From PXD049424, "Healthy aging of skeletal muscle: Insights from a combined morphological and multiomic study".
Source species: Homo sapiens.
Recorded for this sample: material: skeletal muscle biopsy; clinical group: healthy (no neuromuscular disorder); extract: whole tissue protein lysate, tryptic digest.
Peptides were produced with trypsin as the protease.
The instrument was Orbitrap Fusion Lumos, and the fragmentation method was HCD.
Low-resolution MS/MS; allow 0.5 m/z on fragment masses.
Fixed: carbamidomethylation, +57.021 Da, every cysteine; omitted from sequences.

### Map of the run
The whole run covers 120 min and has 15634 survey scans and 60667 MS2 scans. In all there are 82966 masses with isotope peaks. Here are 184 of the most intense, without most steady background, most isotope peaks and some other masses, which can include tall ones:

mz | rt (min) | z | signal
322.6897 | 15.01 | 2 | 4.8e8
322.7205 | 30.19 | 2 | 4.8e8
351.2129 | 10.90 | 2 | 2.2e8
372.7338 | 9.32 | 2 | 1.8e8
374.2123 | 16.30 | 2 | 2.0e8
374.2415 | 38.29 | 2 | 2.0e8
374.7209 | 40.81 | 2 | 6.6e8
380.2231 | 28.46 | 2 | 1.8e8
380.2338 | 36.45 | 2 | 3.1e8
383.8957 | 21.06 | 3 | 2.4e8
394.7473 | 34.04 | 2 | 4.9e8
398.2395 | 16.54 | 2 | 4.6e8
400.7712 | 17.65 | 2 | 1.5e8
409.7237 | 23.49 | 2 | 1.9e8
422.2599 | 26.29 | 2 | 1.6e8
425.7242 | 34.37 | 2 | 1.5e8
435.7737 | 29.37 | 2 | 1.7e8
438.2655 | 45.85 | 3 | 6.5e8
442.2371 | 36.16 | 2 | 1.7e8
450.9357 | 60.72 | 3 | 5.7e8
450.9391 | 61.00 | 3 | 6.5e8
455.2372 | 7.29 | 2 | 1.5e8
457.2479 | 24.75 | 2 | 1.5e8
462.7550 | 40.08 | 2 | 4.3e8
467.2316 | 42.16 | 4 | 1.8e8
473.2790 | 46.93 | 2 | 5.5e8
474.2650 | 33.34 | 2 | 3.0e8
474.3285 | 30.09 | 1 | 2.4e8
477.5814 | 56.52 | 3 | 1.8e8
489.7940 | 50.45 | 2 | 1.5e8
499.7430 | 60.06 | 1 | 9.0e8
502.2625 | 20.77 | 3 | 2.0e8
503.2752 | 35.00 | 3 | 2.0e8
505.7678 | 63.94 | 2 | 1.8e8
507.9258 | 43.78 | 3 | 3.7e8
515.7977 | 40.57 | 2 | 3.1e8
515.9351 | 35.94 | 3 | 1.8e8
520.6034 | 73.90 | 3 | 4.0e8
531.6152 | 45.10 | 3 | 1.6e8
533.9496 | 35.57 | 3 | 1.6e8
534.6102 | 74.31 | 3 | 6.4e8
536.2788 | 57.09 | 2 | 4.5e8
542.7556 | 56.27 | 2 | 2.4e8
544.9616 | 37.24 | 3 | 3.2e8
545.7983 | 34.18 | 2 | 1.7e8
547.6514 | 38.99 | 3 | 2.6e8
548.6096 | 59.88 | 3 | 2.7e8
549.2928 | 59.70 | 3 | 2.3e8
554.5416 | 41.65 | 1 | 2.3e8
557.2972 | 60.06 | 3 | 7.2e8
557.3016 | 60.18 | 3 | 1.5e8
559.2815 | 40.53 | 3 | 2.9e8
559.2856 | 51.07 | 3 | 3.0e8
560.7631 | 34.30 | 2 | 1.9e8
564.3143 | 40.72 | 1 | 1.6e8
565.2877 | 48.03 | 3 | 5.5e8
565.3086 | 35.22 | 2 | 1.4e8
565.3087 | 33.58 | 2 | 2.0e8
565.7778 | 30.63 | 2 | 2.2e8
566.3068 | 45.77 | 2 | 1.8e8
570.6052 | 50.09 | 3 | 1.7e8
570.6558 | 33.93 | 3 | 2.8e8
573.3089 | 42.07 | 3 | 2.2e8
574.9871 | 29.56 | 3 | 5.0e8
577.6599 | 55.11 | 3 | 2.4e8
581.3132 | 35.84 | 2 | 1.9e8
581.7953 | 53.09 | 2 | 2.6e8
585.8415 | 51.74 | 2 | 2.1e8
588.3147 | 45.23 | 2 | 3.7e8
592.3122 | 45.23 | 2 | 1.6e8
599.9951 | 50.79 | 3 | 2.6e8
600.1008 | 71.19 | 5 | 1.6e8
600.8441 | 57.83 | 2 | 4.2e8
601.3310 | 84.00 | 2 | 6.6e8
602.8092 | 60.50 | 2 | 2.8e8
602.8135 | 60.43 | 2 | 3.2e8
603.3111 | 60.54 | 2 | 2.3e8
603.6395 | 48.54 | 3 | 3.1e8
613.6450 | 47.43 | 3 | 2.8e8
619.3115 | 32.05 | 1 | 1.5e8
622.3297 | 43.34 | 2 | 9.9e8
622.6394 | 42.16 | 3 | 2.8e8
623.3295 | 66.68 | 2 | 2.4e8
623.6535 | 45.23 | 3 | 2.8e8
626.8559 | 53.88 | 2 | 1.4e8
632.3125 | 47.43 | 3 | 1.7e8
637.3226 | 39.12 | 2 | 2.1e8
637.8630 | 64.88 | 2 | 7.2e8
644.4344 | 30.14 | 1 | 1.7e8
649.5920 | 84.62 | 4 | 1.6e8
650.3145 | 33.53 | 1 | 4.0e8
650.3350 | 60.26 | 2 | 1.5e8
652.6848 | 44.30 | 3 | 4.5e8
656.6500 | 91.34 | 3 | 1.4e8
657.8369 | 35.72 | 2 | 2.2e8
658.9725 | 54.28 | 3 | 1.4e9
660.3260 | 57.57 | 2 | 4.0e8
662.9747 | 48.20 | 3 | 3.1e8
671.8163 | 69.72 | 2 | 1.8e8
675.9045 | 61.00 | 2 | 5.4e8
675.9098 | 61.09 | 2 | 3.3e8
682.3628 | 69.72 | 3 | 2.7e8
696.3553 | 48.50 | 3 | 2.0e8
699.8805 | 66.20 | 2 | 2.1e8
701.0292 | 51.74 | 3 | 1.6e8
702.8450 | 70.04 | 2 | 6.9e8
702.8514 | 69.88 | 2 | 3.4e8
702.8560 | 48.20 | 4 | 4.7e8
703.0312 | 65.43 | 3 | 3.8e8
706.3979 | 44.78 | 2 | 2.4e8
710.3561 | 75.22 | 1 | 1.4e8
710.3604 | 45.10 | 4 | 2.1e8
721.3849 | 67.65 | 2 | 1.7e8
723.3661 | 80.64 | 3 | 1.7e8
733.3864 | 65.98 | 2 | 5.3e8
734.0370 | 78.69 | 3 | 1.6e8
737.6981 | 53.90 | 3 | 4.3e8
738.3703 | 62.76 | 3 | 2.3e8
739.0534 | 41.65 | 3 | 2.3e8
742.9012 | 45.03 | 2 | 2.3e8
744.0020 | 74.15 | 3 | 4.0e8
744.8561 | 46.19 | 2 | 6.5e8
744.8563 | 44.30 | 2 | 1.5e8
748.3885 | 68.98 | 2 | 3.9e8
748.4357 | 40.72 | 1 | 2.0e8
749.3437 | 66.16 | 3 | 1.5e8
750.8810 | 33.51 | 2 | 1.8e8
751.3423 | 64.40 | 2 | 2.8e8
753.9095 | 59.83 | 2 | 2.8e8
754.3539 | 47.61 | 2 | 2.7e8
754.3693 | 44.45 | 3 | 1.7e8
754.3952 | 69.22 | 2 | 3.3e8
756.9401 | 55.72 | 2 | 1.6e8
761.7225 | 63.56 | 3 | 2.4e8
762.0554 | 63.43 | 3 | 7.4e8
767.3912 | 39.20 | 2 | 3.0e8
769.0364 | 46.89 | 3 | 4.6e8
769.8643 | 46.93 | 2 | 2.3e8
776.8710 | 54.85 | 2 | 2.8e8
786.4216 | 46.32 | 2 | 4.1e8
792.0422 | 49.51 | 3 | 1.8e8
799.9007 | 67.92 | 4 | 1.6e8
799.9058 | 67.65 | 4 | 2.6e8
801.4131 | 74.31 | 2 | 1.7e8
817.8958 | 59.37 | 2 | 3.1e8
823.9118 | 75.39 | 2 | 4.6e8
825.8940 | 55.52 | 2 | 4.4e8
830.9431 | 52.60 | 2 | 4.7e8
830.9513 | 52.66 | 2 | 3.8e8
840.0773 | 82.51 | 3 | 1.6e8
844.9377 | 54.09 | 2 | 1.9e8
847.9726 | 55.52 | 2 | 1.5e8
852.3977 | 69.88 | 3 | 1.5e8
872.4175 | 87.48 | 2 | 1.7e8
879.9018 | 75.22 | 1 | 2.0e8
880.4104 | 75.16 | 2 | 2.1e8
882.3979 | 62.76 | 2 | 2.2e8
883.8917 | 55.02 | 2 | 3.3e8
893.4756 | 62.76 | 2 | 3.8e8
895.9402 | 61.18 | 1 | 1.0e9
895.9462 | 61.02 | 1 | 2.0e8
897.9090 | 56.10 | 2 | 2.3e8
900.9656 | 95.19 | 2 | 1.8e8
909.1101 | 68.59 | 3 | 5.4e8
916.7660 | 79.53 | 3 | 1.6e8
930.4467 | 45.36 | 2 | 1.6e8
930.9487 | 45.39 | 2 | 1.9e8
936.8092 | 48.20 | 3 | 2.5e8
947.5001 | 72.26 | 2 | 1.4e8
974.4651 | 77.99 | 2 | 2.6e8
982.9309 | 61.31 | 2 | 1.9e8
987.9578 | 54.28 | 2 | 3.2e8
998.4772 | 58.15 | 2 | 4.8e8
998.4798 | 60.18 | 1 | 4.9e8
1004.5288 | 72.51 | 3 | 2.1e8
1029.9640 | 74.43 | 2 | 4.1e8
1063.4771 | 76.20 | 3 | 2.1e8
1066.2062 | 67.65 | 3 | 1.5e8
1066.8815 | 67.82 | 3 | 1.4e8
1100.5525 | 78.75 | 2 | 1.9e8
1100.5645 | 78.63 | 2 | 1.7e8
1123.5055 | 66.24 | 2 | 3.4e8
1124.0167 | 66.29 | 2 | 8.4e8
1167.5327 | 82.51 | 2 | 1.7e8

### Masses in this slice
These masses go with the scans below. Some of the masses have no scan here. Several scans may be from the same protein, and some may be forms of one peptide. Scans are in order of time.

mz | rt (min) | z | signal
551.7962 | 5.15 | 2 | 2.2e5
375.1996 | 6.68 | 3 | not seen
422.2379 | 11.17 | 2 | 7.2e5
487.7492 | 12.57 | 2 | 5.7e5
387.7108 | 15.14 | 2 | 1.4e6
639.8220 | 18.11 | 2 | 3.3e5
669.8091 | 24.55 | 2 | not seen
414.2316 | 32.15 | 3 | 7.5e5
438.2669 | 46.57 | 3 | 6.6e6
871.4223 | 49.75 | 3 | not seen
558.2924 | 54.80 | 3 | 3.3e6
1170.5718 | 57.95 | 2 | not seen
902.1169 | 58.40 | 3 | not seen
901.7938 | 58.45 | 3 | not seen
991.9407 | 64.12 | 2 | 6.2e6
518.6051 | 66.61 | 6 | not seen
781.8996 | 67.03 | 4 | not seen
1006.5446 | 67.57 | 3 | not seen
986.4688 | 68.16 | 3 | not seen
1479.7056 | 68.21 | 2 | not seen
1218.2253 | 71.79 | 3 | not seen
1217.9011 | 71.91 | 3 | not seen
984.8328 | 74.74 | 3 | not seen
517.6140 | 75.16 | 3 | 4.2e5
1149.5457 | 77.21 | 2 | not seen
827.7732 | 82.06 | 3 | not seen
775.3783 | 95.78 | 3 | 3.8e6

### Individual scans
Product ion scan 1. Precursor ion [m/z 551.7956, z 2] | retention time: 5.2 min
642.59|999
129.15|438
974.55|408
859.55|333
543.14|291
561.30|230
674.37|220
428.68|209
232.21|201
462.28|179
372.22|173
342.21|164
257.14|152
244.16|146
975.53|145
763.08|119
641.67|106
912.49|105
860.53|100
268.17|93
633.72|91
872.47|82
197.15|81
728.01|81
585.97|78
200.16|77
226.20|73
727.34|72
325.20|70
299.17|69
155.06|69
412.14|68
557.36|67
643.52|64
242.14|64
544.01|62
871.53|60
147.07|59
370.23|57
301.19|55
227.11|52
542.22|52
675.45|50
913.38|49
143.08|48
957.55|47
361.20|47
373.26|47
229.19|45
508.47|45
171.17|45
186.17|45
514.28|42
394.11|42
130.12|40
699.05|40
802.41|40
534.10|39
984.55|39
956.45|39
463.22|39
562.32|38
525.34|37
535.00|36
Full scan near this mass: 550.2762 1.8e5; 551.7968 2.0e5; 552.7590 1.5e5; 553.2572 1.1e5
What each peak is: 226.20: b2-18 | 232.21: y2 | 244.16: b2 | 301.19: b3 | 361.20: y3 | 412.14: b4-17 | 462.28: y4 | 463.22: y4+i | 525.34: b5-17 | 543.14: parent-18^2 | 561.30: y5 | 562.32: y5+i | 674.37: y6 | 675.45: y6+i | 802.41: y7 | 859.55: y8 | 860.53: y8+i | 871.53: b8 | 956.45: y9-18 | 957.55: y9-17 | 974.55: y9 | 975.53: y9+i
Rank 1: KDGQLVTEGR (near certain)
Protein: Obscurin (OBSCN, Q5VST9)

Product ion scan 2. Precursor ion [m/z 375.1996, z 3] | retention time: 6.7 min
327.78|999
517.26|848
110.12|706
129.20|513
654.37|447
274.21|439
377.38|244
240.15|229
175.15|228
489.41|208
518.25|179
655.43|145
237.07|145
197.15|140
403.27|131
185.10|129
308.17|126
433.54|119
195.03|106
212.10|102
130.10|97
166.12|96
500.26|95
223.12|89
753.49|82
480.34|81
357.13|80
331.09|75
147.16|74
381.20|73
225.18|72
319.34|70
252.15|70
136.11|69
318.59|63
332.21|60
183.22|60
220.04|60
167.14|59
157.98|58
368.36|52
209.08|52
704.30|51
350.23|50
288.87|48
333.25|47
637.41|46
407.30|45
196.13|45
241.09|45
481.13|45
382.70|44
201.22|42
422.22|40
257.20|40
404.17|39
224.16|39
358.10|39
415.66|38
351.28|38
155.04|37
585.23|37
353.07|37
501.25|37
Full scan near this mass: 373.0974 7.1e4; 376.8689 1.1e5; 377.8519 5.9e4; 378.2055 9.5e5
What each peak is: 110.12: imm(H) | 175.15: y1 | 240.15: b2-18 | 257.20: y2-17 | 274.21: y2 | 327.78: y5^2 | 377.38: y6^2 | 403.27: y3 | 404.17: y3+i | 500.26: y4-17 | 501.25: y4-17+i | 517.26: y4 | 518.25: y4+i | 654.37: y5 | 655.43: y5+i | 753.49: y6
Rank 1: EQLVHNEVR (near certain)
Protein: Obscurin (OBSCN, Q5VST9)

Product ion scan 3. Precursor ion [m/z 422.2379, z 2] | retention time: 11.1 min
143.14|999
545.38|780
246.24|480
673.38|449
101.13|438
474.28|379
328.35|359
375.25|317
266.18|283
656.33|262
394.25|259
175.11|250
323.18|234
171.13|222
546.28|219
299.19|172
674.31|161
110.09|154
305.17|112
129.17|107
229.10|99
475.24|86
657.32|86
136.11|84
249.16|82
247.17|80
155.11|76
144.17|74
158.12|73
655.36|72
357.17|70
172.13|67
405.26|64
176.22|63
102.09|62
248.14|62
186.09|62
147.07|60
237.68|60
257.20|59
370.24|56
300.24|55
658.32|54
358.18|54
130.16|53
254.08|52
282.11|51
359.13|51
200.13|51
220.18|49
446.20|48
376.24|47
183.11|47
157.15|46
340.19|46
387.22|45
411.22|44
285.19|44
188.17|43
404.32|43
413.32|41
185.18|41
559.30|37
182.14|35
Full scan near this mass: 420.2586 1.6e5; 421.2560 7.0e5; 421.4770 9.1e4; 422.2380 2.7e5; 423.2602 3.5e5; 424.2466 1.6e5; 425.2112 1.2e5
What each peak is: 143.14: a2 | 157.15: y1-18 | 158.12: y1-17 | 171.13: b2 | 175.11: y1 | 229.10: y2-17 | 246.24: y2 | 282.11: b3-17 | 299.19: b3 | 357.17: y3-18 | 370.24: b4 | 375.25: y3 | 376.24: y3+i | 474.28: y4 | 475.24: y4+i | 545.38: y5 | 546.28: y5+i | 655.36: y6-18 | 656.33: y6-17 | 657.32: y6-17+i | 673.38: y6 | 674.31: y6+i
Rank 1: GLQAVEAR (near certain)
Protein: Obscurin (OBSCN, Q5VST9)

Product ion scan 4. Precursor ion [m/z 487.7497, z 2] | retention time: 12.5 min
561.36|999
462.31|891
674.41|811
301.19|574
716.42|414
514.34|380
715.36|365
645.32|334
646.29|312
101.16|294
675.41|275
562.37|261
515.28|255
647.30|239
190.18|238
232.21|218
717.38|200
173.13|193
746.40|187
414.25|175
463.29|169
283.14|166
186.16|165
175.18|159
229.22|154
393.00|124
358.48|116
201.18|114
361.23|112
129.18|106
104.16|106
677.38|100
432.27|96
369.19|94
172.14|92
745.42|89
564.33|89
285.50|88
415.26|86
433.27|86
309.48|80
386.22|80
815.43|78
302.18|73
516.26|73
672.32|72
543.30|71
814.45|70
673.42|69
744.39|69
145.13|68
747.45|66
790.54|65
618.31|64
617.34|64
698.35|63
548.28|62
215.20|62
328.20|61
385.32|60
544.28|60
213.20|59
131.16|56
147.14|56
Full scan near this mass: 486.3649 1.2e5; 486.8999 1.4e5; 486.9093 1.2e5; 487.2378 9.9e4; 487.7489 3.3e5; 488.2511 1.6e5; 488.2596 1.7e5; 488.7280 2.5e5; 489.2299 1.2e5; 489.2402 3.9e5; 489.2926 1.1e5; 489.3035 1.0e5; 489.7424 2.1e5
Relative to scan 1, this peptide measures about 128.09 Da lighter. The peaks in common include that scan's y2, y3, y4, y5 and y6. Moved by the same mass: that scan's b3 to 173.13 (b2 here).
What each peak is: 145.13: a2 | 173.13: b2 | 175.18: y1 | 215.20: y2-17 | 232.21: y2 | 283.14: b3-18 | 301.19: b3 | 361.23: y3 | 386.22: a4 | 414.25: b4 | 462.31: y4 | 463.29: y4+i | 543.30: y5-18 | 561.36: y5 | 562.37: y5+i | 674.41: y6 | 675.41: y6+i
Rank 1: DGQLVTEGR (near certain)
Protein: Obscurin (OBSCN, Q5VST9)

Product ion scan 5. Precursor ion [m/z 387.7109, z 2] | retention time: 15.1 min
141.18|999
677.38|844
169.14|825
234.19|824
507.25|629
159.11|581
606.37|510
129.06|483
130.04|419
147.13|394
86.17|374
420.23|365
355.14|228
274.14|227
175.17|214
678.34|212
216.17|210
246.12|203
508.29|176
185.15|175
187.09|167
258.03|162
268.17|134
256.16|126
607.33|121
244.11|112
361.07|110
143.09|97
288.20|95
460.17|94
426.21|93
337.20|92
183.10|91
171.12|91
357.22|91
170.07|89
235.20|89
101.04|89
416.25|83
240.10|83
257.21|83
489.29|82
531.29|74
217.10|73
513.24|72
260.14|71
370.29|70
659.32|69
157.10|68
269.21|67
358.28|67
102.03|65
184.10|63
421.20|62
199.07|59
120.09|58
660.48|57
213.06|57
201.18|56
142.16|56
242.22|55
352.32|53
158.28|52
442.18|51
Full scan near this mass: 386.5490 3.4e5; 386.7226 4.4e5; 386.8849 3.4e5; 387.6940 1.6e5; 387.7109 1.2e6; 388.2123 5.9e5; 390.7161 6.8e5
What each peak is: 129.06: y1-18 | 141.18: a2 | 147.13: y1 | 159.11: imm(W) | 169.14: b2 | 216.17: y2-18 | 234.19: y2 | 240.10: a3 | 268.17: b3 | 337.20: b4-18 | 355.14: b4 | 420.23: y3 | 421.20: y3+i | 489.29: y4-18 | 507.25: y4 | 508.29: y4+i | 606.37: y5 | 607.33: y5+i | 659.32: y6-18 | 677.38: y6 | 678.34: y6+i
Rank 1: PAVSWSK (near certain)
Protein: Obscurin (OBSCN, Q5VST9)

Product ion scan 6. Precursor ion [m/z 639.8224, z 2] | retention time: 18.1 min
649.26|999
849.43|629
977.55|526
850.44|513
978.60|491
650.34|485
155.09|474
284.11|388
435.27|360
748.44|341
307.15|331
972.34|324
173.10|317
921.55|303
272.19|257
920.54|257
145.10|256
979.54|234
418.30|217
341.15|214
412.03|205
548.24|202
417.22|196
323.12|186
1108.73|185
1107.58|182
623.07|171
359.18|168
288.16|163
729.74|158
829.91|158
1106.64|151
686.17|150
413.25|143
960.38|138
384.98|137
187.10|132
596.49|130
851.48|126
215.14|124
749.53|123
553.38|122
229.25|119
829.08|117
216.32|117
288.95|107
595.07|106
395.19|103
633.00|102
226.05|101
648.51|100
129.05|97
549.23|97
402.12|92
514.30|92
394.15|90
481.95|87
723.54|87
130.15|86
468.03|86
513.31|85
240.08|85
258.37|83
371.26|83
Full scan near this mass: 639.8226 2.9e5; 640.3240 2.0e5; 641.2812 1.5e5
What each peak is: 129.05: y1-18 | 145.10: a2 | 155.09: b2-18 | 173.10: b2 | 284.11: b3-18 | 307.15: y2 | 341.15: b4-18 | 359.18: b4 | 402.12: a5 | 417.22: y3-18 | 435.27: y3 | 513.31: b6-18 | 548.24: y4 | 549.23: y4+i | 649.26: y5 | 650.34: y5+i | 748.44: y6 | 749.53: y6+i | 849.43: y7 | 920.54: y8 | 977.55: y9 | 1106.64: y10
Rank 1: ATEGATVTLQCK (near certain)
Protein: a variant or close relative of Obscurin (OBSCN, Q5VST9)

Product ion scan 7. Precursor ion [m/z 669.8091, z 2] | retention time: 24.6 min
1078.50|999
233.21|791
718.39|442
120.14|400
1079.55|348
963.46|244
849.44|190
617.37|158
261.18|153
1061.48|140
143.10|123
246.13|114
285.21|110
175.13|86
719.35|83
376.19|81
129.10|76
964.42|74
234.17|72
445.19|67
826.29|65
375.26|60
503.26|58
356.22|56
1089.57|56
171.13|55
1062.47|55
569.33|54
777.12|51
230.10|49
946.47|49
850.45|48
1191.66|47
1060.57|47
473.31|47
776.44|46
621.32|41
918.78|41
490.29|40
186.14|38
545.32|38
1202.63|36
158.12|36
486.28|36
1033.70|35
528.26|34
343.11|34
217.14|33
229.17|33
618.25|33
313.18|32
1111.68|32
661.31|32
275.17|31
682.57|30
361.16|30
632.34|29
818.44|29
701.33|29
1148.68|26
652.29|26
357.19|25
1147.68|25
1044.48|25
What each peak is: 158.12: y1-17 | 175.13: y1 | 229.17: y2-17 | 233.21: a2 | 246.13: y2 | 261.18: b2 | 375.26: y3 | 376.19: b3 | 486.28: y4-17 | 490.29: b4 | 503.26: y4 | 617.37: y5 | 618.25: y5+i | 621.32: b5 | 701.33: y6-17 | 718.39: y6 | 719.35: y6+i | 818.44: b7-18 | 849.44: y7 | 850.45: y7+i | 963.46: y8 | 964.42: b8 | 1061.48: y9-17 | 1062.47: y9-17+i | 1078.50: y9 | 1079.55: y9+i | 1191.66: y10
Rank 1: FIDNMTNQEAR (near certain)
Protein: a variant or close relative of Obscurin (OBSCN, Q5VST9)

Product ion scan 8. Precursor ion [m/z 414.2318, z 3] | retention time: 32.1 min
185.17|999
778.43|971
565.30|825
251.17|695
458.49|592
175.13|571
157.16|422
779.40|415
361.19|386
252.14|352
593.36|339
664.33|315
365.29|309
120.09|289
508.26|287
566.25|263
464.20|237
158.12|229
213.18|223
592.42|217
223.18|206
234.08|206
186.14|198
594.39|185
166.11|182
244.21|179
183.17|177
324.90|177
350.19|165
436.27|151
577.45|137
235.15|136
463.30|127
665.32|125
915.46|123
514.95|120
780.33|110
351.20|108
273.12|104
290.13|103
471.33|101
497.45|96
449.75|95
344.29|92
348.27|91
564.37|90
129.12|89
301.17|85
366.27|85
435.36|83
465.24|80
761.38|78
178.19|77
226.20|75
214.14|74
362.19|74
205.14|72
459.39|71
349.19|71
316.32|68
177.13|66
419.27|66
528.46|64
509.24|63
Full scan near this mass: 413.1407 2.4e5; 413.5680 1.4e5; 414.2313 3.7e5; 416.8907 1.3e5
What each peak is: 120.09: imm(F) | 157.16: y1-18 | 175.13: y1 | 185.17: a2 | 213.18: b2 | 273.12: y2-17 | 290.13: y2 | 361.19: y3 | 362.19: y3+i | 435.36: a4 | 458.49: y8^2 | 463.30: b4 | 508.26: y4 | 509.24: y4+i | 514.95: y9^2 | 564.37: y10^2 | 565.30: y5 | 566.25: y5+i | 577.45: b5 | 664.33: y6 | 665.32: y6+i | 761.38: y7-17 | 778.43: y7 | 779.40: y7+i | 915.46: y8
Rank 1: LVLHNVGFADR (near certain)
Protein: Obscurin (OBSCN, Q5VST9)

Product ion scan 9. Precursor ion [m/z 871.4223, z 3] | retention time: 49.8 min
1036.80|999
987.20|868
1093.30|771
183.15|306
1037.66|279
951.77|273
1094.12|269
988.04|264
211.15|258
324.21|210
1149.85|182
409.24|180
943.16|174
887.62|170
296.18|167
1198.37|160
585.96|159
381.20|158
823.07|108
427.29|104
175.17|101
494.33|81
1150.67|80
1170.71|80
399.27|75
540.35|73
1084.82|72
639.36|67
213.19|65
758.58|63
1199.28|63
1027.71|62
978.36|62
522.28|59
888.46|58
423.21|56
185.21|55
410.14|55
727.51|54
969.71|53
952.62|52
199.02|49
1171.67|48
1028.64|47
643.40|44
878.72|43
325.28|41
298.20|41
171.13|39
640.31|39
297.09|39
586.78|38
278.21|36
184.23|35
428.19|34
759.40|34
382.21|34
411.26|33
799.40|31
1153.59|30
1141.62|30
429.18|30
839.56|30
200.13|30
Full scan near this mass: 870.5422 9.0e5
What each peak is: 175.17: y1 | 296.18: b3-18 | 409.24: b4-18 | 410.14: b4-18+i | 427.29: b4 | 522.28: b5-18 | 540.35: b5 | 585.96: y10^2 | 643.40: y11^2 | 727.51: y6 | 758.58: y13^2 | 823.07: y14^2 | 839.56: y7-17 | 887.62: y15^2 | 943.16: b17^2 | 951.77: y16^2 | 987.20: y17^2 | 1036.80: y18^2 | 1093.30: y19^2 | 1149.85: y20^2 | 1170.71: y10 | 1171.67: y10+i | 1198.37: y21^2
Rank 1: ESPIIVAQEETEDANEEAPLRDR via the M+1 peak (very likely)
Protein: a variant or close relative of Sarcalumenin (SRL, Q86TD4)

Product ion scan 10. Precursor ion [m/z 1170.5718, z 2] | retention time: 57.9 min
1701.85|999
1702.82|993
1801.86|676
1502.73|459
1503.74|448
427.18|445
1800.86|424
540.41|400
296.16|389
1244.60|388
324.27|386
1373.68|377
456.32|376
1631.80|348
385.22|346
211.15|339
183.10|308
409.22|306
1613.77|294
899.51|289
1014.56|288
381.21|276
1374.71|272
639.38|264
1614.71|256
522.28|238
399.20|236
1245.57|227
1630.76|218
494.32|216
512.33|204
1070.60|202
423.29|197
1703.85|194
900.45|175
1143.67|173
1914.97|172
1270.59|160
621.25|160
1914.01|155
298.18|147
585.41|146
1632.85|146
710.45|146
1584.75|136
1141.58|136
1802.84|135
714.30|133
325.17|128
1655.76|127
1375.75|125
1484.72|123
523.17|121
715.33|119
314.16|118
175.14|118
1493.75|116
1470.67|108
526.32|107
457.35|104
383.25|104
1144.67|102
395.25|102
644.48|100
What each peak is: 175.14: y1 | 296.16: b3-18 | 314.16: b3 | 385.22: y3 | 399.20: a4 | 409.22: b4-18 | 427.18: b4 | 456.32: y4 | 457.35: y4+i | 512.33: a5 | 522.28: b5-18 | 540.41: b5 | 585.41: y5 | 621.25: b6-18 | 639.38: b6 | 710.45: b7 | 714.30: y6 | 899.51: y8 | 900.45: y8+i | 1014.56: y9 | 1143.67: y10 | 1144.67: y10+i | 1244.60: y11 | 1245.57: y11+i | 1373.68: y12 | 1374.71: y12+i | 1484.72: y13-18 or a14 | 1502.73: y13 | 1503.74: y13+i | 1613.77: y14-17 | 1614.71: y14-17+i | 1630.76: y14 | 1701.85: y15 | 1702.82: y15+i | 1800.86: y16 | 1914.01: y17 | 1914.97: y17+i
Rank 1: ESPIIVAQEETEDANEEAPLR (very likely)
Protein: a variant or close relative of Sarcalumenin (SRL, Q86TD4)

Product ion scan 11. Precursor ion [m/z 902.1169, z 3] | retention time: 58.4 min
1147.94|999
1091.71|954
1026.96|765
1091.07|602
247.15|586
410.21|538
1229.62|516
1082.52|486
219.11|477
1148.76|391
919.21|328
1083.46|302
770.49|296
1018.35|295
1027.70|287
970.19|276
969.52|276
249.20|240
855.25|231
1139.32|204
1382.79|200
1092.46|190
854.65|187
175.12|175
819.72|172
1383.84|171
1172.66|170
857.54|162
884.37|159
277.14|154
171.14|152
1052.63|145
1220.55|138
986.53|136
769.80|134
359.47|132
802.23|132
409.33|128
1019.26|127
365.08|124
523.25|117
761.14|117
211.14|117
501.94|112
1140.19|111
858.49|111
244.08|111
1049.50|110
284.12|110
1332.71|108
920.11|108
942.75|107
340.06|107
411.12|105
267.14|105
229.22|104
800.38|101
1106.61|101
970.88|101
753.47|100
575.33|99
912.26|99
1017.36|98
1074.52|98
What each peak is: 175.12: y1 | 219.11: a2 | 247.15: b2 | 410.21: b3 | 411.12: b3+i | 523.25: b4 | 575.33: y5 | 761.14: y14-18^2 | 800.38: y7 | 819.72: y15^2 | 855.25: y16^2 | 857.54: y8 | 858.49: y8+i | 919.21: y17^2 | 969.52: y18^2 or y9-17 | 986.53: y9 | 1026.96: y19^2 | 1049.50: b9-18 | 1091.71: y20^2 | 1139.32: y21-18^2 | 1147.94: y21^2 | 1172.66: y11 | 1229.62: y22^2 | 1382.79: y13 | 1383.84: y13+i
Rank 1: DMYLEN[Deamidated]TQAVRPLGEEGPQTLSVR (toss-up) or DMYLENTQ[Deamidated]AVRPLGEEGPQTLSVR (long shot) or DMYLENTQAVRPLGEEGPQTLSVR via the M+1 peak (long shot)
Protein: Alpha-protein kinase 3 (ALPK3, Q96L96)

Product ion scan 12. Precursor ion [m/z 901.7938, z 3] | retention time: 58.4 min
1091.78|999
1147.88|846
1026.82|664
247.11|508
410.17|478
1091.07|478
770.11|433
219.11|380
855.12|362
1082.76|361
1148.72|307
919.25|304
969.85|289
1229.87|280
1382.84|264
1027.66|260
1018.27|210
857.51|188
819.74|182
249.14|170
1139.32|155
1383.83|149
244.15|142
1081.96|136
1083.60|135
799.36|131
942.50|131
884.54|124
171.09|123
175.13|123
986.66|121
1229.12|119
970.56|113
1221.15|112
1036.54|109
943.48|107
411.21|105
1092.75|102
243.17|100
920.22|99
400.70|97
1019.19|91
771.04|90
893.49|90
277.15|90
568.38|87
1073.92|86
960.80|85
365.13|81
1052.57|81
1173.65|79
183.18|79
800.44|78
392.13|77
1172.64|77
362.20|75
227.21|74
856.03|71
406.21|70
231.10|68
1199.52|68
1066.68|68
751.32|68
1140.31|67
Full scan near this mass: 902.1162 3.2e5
What each peak is: 175.13: y1 | 219.11: a2 | 247.11: b2 | 392.13: b3-18 | 400.70: y7^2 | 410.17: b3 | 411.21: b3+i | 770.11: y14^2 | 819.74: y15^2 | 855.12: y16^2 | 857.51: y8 | 919.25: y17^2 | 969.85: y18^2 | 986.66: y9 | 1026.82: y19^2 | 1066.68: b9 | 1091.07: y20^2 | 1147.88: y21^2 | 1172.64: y11 | 1229.12: y22^2 | 1382.84: y13 | 1383.83: y13+i
Rank 1: DMYLENTQAVRPLGEEGPQTLSVR (very likely)
Protein: Alpha-protein kinase 3 (ALPK3, Q96L96)

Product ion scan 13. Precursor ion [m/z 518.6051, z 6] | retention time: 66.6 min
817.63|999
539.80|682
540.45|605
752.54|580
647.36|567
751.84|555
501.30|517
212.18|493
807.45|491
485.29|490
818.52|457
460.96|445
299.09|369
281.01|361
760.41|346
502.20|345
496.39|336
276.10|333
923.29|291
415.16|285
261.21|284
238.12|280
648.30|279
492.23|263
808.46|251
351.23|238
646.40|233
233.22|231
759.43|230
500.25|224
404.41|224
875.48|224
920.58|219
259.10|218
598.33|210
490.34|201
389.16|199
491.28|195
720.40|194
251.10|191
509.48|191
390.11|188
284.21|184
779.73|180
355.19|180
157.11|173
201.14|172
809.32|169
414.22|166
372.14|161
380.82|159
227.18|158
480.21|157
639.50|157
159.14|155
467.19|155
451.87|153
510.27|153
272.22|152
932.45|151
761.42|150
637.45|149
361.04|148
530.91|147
What each peak is: nothing assigned
Rank 1: no peptide assigned

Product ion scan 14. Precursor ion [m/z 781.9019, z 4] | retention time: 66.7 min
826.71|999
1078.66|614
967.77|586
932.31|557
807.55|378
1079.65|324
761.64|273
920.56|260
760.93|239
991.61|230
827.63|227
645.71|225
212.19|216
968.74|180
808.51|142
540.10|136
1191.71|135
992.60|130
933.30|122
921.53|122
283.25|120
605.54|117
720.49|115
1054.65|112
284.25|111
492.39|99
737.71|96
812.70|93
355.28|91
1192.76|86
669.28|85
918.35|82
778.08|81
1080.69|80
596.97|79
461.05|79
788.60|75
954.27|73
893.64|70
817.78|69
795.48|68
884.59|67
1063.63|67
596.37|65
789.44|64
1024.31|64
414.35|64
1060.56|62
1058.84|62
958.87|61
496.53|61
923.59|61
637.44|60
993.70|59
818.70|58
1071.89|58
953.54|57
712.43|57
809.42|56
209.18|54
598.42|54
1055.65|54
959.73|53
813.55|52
What each peak is: 284.25: y2 | 355.28: y3 | 414.35: b4 | 461.05: y8^2 | 492.39: y4 or b10^2 | 496.53: y9^2 | 540.10: y10^2 | 598.42: b6 | 605.54: y5 | 720.49: y6 | 737.71: y14^2 | 760.93: b15^2 | 795.48: b8-18 | 807.55: y7 | 808.51: y7+i | 813.55: b8 | 826.71: b16^2 | 884.59: b9 | 918.35: y17^2 or b27-18^3 | 920.56: y8 | 921.53: y8+i | 932.31: b18^2 | 967.77: y18^2 or b19^2 | 991.61: y9 | 992.60: y9+i | 1024.31: b20^2 | 1054.65: b11 | 1055.65: b11+i | 1060.56: y10-18 | 1071.89: y20^2 | 1078.66: y10 | 1079.65: y10+i | 1191.71: y11 or b12
Rank 1: KVADALTNAVAHVDDMPNALSALSDLHAHK (near certain)
Protein: Hemoglobin subunit alpha (HBA1, P69905) (or a close relative)

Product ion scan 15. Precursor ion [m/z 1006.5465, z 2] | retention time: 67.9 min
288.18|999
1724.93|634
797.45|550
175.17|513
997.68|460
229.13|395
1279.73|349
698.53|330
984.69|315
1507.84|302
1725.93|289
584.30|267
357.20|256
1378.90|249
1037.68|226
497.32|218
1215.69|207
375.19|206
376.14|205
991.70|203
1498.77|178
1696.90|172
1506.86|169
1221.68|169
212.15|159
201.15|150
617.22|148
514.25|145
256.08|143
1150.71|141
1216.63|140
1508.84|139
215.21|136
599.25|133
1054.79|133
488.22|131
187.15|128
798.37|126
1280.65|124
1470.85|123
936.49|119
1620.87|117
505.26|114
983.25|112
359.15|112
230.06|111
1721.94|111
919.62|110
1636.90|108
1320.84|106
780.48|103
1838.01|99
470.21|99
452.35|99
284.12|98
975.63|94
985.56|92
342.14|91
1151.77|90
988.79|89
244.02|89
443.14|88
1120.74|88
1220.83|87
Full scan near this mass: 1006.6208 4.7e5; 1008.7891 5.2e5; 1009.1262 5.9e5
What each peak is: 175.17: y1 | 256.08: b3-18 | 288.18: y2 | 357.20: b4-18 | 375.19: b4 | 470.21: b5-18 | 488.22: b5 | 497.32: y4-17 | 514.25: y4 | 584.30: y9^2 | 599.25: b6-18 | 617.22: b6 | 698.53: y11^2 | 780.48: y6-17 | 797.45: y6 | 798.37: y6+i | 919.62: y15^2 or b16^2 | 936.49: y7-17 | 997.68: parent-18^2 | 1150.71: y9-17 | 1151.77: y9-17+i | 1215.69: b11 | 1216.63: b11+i | 1279.73: y10-17 | 1280.65: y10-17+i | 1470.85: a13 | 1498.77: b13 | 1506.86: y12-18 | 1507.84: y12-17 | 1508.84: y12-17+i | 1620.87: y13-17 | 1696.90: a15 | 1721.94: y14-17 | 1724.93: b15 | 1725.93: b15+i | 1838.01: y15 or b16
Rank 1: SSVTLEVELTRPWPELR (near certain)
Protein: Obscurin (OBSCN, Q5VST9)

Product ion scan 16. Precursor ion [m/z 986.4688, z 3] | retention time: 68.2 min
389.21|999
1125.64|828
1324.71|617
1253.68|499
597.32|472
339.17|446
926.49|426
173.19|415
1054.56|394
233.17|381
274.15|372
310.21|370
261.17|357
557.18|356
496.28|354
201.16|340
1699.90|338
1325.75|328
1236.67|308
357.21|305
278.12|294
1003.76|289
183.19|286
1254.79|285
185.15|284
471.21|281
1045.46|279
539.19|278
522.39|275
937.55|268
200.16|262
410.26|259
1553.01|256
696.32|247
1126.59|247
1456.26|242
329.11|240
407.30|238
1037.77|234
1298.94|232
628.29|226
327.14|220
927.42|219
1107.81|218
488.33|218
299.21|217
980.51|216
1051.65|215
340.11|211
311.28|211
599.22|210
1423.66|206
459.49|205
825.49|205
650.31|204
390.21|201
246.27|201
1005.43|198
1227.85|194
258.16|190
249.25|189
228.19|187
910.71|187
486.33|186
What each peak is: 201.16: a2 | 299.21: y4^2 | 310.21: y2 | 329.11: a3 | 339.17: b3-18 | 357.21: b3 | 410.26: b4-18 | 496.28: y3 | 539.19: b5-18 | 557.18: b5 | 597.32: y4 | 628.29: b6 | 696.32: y5 | 825.49: y6 | 926.49: y7 | 980.51: parent-18^3 | 1045.46: b11 | 1054.56: y8 | 1125.64: y9 | 1126.59: y9+i | 1253.68: y10 | 1254.79: y10+i | 1324.71: y11 | 1325.75: y11+i | 1423.66: y12
Rank 1: EVQAEAGTSATLSCEVAQAQTEVTWYK (near certain)
Protein: Obscurin (OBSCN, Q5VST9)

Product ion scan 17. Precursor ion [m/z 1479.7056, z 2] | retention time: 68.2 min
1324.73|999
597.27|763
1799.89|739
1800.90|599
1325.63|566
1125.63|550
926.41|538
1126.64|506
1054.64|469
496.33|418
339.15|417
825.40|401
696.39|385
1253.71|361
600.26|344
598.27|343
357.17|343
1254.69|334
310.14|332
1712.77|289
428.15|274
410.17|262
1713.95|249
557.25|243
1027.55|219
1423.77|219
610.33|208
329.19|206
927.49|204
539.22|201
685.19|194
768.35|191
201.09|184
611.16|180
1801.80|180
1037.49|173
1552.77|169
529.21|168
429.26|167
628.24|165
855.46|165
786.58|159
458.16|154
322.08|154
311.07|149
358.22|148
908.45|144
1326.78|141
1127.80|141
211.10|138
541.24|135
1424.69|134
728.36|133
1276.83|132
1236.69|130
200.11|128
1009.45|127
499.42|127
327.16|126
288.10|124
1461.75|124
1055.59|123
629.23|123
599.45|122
What each peak is: 201.09: a2 | 211.10: b2-18 | 310.14: y2 | 329.19: a3 | 339.15: b3-18 | 357.17: b3 | 410.17: b4-18 | 428.15: b4 | 496.33: y3 | 529.21: a5 | 539.22: b5-18 | 557.25: b5 | 597.27: y4 | 598.27: y4+i | 600.26: a6 | 610.33: b6-18 | 628.24: b6 | 685.19: b7 | 696.39: y5 | 768.35: b8-18 | 825.40: y6 | 855.46: b9-18 | 908.45: y7-18 | 926.41: y7 | 1027.55: b11-18 | 1037.49: y8-17 | 1054.64: y8 | 1055.59: y8+i | 1125.63: y9 | 1253.71: y10 | 1254.69: y10+i | 1324.73: y11 | 1325.63: y11+i | 1423.77: y12 | 1424.69: y12+i | 1552.77: y13 | 1712.77: y14 | 1713.95: y14+i | 1799.89: y15 | 1800.90: y15+i
Rank 1: EVQAEAGTSATLSCEVAQAQTEVTWYK via the M+1 peak (near certain)
Protein: Obscurin (OBSCN, Q5VST9)

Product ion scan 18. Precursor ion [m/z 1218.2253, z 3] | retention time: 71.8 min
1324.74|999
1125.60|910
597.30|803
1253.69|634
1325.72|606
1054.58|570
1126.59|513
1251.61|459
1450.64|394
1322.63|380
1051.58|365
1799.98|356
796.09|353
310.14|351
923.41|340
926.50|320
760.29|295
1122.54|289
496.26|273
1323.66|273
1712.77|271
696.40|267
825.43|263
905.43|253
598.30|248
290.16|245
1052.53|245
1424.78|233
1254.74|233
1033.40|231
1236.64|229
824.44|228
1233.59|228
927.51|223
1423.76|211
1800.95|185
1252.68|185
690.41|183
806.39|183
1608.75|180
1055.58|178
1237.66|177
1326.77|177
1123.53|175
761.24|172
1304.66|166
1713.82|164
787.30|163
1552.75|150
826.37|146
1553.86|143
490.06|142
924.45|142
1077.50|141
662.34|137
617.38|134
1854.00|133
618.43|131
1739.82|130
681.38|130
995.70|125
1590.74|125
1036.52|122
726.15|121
What each peak is: 310.14: y2 | 496.26: y3 | 597.30: y4 | 598.30: y4+i | 690.41: b13^2 | 696.40: y5 | 726.15: b14^2 | 796.09: b16-18^2 | 806.39: b7-18 | 824.44: b7 | 825.43: y6 | 826.37: y6+i | 905.43: b8-18 | 923.41: b8 | 924.45: b8+i | 926.50: y7 | 927.51: y7+i | 1036.52: y8-18 | 1051.58: b9 | 1052.53: b9+i | 1054.58: y8 | 1055.58: y8+i | 1122.54: b10 | 1123.53: b10+i | 1125.60: y9 | 1126.59: y9+i | 1233.59: b11-18 | 1236.64: y10-17 | 1237.66: y10-17+i | 1251.61: b11 | 1252.68: b11+i | 1253.69: y10 | 1254.74: y10+i | 1304.66: b12-18 | 1322.63: b12 | 1323.66: b12+i | 1324.74: y11 | 1325.72: y11+i | 1423.76: y12 | 1424.78: y12+i | 1450.64: b14 | 1552.75: y13 | 1553.86: y13+i | 1590.74: b16-18 | 1608.75: b16 | 1712.77: y14 | 1713.82: y14+i | 1739.82: b17 | 1799.98: y15 | 1800.95: y15+i
Rank 1: EQSVHNEVQAEAGASAMLSCEVAQAQTEVTWYK via the M+1 peak (likely) or EQSVHNEVQAEAGASAMLSCEVAQ[Deamidated]AQTEVTWYK (long shot)
Protein: Obscurin (OBSCN, Q5VST9), if the peptide is right

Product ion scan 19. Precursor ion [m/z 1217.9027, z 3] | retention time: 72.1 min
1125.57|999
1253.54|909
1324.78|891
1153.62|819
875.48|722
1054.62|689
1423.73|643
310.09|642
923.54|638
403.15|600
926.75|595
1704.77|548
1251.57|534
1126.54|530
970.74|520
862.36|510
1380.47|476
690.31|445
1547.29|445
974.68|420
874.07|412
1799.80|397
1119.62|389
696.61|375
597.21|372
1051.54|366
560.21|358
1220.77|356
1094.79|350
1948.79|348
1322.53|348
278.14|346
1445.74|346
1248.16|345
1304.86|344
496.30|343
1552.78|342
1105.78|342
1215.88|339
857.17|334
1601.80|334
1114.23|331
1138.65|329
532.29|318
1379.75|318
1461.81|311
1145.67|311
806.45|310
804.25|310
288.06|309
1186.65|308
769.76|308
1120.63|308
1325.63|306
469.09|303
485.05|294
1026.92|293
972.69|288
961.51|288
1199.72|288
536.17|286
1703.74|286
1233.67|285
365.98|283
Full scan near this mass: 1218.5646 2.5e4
What each peak is: 310.09: y2 | 496.30: y3 | 597.21: y4 | 690.31: b13^2 | 696.61: y5 | 923.54: b8 | 926.75: b18^2 or y7 | 961.51: b19-18^2 | 970.74: b19^2 | 1051.54: b9 | 1054.62: y8 | 1125.57: y9 | 1126.54: y9+i | 1199.72: b23^2 | 1233.67: b11-18 | 1251.57: b11 | 1253.54: y10 | 1322.53: b12 | 1324.78: y11 | 1325.63: y11+i | 1379.75: b13 | 1423.73: y12 | 1552.78: y13 | 1799.80: y15
Rank 1: EQSVHNEVQAEAGASAMLSCEVAQAQTEVTWYK (very likely)
Protein: Obscurin (OBSCN, Q5VST9)

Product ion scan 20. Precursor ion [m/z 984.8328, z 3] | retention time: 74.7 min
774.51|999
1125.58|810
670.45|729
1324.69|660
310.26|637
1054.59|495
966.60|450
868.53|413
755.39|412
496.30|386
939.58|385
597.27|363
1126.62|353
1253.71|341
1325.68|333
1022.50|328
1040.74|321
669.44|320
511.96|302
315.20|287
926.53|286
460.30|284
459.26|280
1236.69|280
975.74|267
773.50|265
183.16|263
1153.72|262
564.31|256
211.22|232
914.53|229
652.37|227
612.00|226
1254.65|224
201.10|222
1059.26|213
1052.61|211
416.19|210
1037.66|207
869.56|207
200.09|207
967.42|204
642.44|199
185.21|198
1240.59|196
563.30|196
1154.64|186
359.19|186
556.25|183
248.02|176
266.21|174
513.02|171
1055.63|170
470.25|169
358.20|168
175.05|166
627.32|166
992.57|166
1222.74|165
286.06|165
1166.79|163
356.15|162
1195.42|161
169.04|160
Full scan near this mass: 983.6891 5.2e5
What each peak is: 211.22: b2-17 | 310.26: y2 | 356.15: b3 | 470.25: b10^2 | 496.30: y3 | 556.25: b5 | 563.30: y9^2 | 597.27: y4 | 612.00: b13-18^2 | 627.32: b6 or y10^2 | 755.39: b8 | 868.53: b9 | 869.56: b9+i | 914.53: b18^2 | 926.53: y7 | 939.58: b10 | 1040.74: b11 | 1054.59: y8 | 1055.63: y8+i | 1125.58: y9 | 1126.62: y9+i | 1153.72: b12 | 1154.64: b12+i | 1222.74: b13-18 | 1236.69: y10-17 | 1253.71: y10 | 1254.65: y10+i | 1324.69: y11 | 1325.68: y11+i
Rank 1: KVQAEAGAIATLSCEVAQAQTEVTWYK (near certain)
Protein: Obscurin (OBSCN, Q5VST9)

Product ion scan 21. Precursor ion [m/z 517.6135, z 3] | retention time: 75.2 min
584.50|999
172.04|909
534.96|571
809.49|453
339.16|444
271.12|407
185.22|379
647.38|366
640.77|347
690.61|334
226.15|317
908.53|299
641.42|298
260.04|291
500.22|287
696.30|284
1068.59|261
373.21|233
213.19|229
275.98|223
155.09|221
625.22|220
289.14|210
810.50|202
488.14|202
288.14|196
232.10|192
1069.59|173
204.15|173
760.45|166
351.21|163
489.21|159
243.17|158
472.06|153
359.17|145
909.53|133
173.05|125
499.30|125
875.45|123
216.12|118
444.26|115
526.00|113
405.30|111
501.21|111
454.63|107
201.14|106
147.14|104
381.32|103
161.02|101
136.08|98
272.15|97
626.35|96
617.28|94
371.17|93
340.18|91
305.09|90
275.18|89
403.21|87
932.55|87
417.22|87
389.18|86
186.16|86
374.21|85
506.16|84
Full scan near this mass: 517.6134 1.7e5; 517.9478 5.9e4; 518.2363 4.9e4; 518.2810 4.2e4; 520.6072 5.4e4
What each peak is: nothing assigned
Rank 1: unidentified

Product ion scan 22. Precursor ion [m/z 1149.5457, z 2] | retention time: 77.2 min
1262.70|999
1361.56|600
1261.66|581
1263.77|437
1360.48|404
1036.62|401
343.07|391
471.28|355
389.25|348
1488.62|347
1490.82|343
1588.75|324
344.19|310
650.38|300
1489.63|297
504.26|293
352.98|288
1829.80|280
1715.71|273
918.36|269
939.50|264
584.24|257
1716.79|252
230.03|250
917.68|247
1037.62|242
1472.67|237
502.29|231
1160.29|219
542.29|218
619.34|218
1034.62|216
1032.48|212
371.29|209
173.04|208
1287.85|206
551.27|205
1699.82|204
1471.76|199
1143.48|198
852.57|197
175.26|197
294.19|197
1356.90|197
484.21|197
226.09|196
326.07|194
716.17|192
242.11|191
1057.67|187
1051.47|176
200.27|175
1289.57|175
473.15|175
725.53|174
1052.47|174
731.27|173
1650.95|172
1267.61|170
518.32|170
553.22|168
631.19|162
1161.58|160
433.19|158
What each peak is: 294.19: y2 | 371.29: b4-18 | 389.25: b4 | 518.32: b5-18 | 551.27: y4 | 631.19: b6-18 or y11^2 | 852.57: y7 | 939.50: y8 | 1036.62: y9 | 1261.66: y11 | 1262.70: b11 | 1263.77: b11+i | 1360.48: y12 | 1471.76: y13-18 | 1472.67: y13-17
Rank 1: ESATFLCEVPQPSTEAAWFK (very likely)
Protein: Obscurin (OBSCN, Q5VST9)

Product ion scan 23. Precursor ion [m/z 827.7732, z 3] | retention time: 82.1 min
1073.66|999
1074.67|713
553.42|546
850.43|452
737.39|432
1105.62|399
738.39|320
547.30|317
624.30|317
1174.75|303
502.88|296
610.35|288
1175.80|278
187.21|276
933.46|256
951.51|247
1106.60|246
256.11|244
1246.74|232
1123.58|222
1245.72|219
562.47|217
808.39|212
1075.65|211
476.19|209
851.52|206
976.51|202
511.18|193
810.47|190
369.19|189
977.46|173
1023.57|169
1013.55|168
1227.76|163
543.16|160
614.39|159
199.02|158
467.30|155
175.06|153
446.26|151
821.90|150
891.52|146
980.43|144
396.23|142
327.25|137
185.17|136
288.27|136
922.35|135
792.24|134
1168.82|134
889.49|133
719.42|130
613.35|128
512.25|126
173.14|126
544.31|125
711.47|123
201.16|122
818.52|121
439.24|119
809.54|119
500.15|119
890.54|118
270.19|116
What each peak is: 256.11: b4^2 | 369.19: b6^2 | 396.23: b3 | 446.26: y3 | 476.19: b8^2 | 511.18: b4 | 547.30: y4 | 562.47: b10^2 | 624.30: b5 | 719.42: b6-18 | 737.39: b6 | 818.52: y7 | 821.90: parent-18^3 | 850.43: b7 | 851.52: b7+i | 889.49: y8 | 933.46: b8-18 | 951.51: b8 | 976.51: y9 | 1073.66: y10 | 1074.67: y10+i | 1105.62: b10-18 | 1106.60: b10-18+i | 1123.58: b10 | 1174.75: y11 | 1175.80: y11+i | 1245.72: y12
Rank 1: EHEDIILTATLATPSAATVTWLK (very likely)
Protein: Obscurin (OBSCN, Q5VST9)

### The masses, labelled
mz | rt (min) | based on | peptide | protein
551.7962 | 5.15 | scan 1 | KDGQLVTEGR | OBSCN
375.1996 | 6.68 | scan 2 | EQLVHNEVR | OBSCN
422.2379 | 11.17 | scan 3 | GLQAVEAR | OBSCN
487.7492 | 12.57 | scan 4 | DGQLVTEGR | OBSCN
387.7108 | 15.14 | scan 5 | PAVSWSK | OBSCN
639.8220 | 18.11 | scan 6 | ATEGATVTLQCK | a variant or close relative of OBSCN
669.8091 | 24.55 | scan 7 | FIDNMTNQEAR | a variant or close relative of OBSCN
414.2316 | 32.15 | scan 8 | LVLHNVGFADR | OBSCN
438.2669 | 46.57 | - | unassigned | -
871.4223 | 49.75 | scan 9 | ESPIIVAQEETEDANEEAPLRDR via the M+1 peak | a variant or close relative of SRL
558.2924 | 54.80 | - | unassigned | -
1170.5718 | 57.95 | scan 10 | ESPIIVAQEETEDANEEAPLR | a variant or close relative of SRL
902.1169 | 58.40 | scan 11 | DMYLEN[Deamidated]TQAVRPLGEEGPQTLSVR (modification uncertain) | ALPK3
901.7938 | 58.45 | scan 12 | DMYLENTQAVRPLGEEGPQTLSVR | ALPK3
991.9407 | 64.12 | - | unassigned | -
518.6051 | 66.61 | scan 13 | unassigned | -
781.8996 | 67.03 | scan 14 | KVADALTNAVAHVDDMPNALSALSDLHAHK | HBA1 (or a close relative)
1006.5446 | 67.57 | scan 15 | SSVTLEVELTRPWPELR | OBSCN
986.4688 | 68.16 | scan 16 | EVQAEAGTSATLSCEVAQAQTEVTWYK | OBSCN
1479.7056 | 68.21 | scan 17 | EVQAEAGTSATLSCEVAQAQTEVTWYK via the M+1 peak | OBSCN
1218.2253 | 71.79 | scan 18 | EQSVHNEVQAEAGASAMLSCEVAQAQTEVTWYK via the M+1 peak (uncertain) | OBSCN, if the peptide is right
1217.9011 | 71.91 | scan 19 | EQSVHNEVQAEAGASAMLSCEVAQAQTEVTWYK | OBSCN
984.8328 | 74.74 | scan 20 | KVQAEAGAIATLSCEVAQAQTEVTWYK | OBSCN
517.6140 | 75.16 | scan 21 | unassigned | -
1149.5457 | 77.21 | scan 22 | ESATFLCEVPQPSTEAAWFK | OBSCN
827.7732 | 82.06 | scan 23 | EHEDIILTATLATPSAATVTWLK | OBSCN
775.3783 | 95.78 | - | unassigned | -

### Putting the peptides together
- Scans 1, 2, 3, 4, 5, 6, 7, 8, 15, 16, 17, 19, 20, 22 and 23: 14 peptides of Obscurin (OBSCN, Q5VST9) or of its close relatives. Scan 18 may belong here too.
- Scans 9 and 10: 2 peptides of Sarcalumenin (SRL, Q86TD4) or of its close relatives.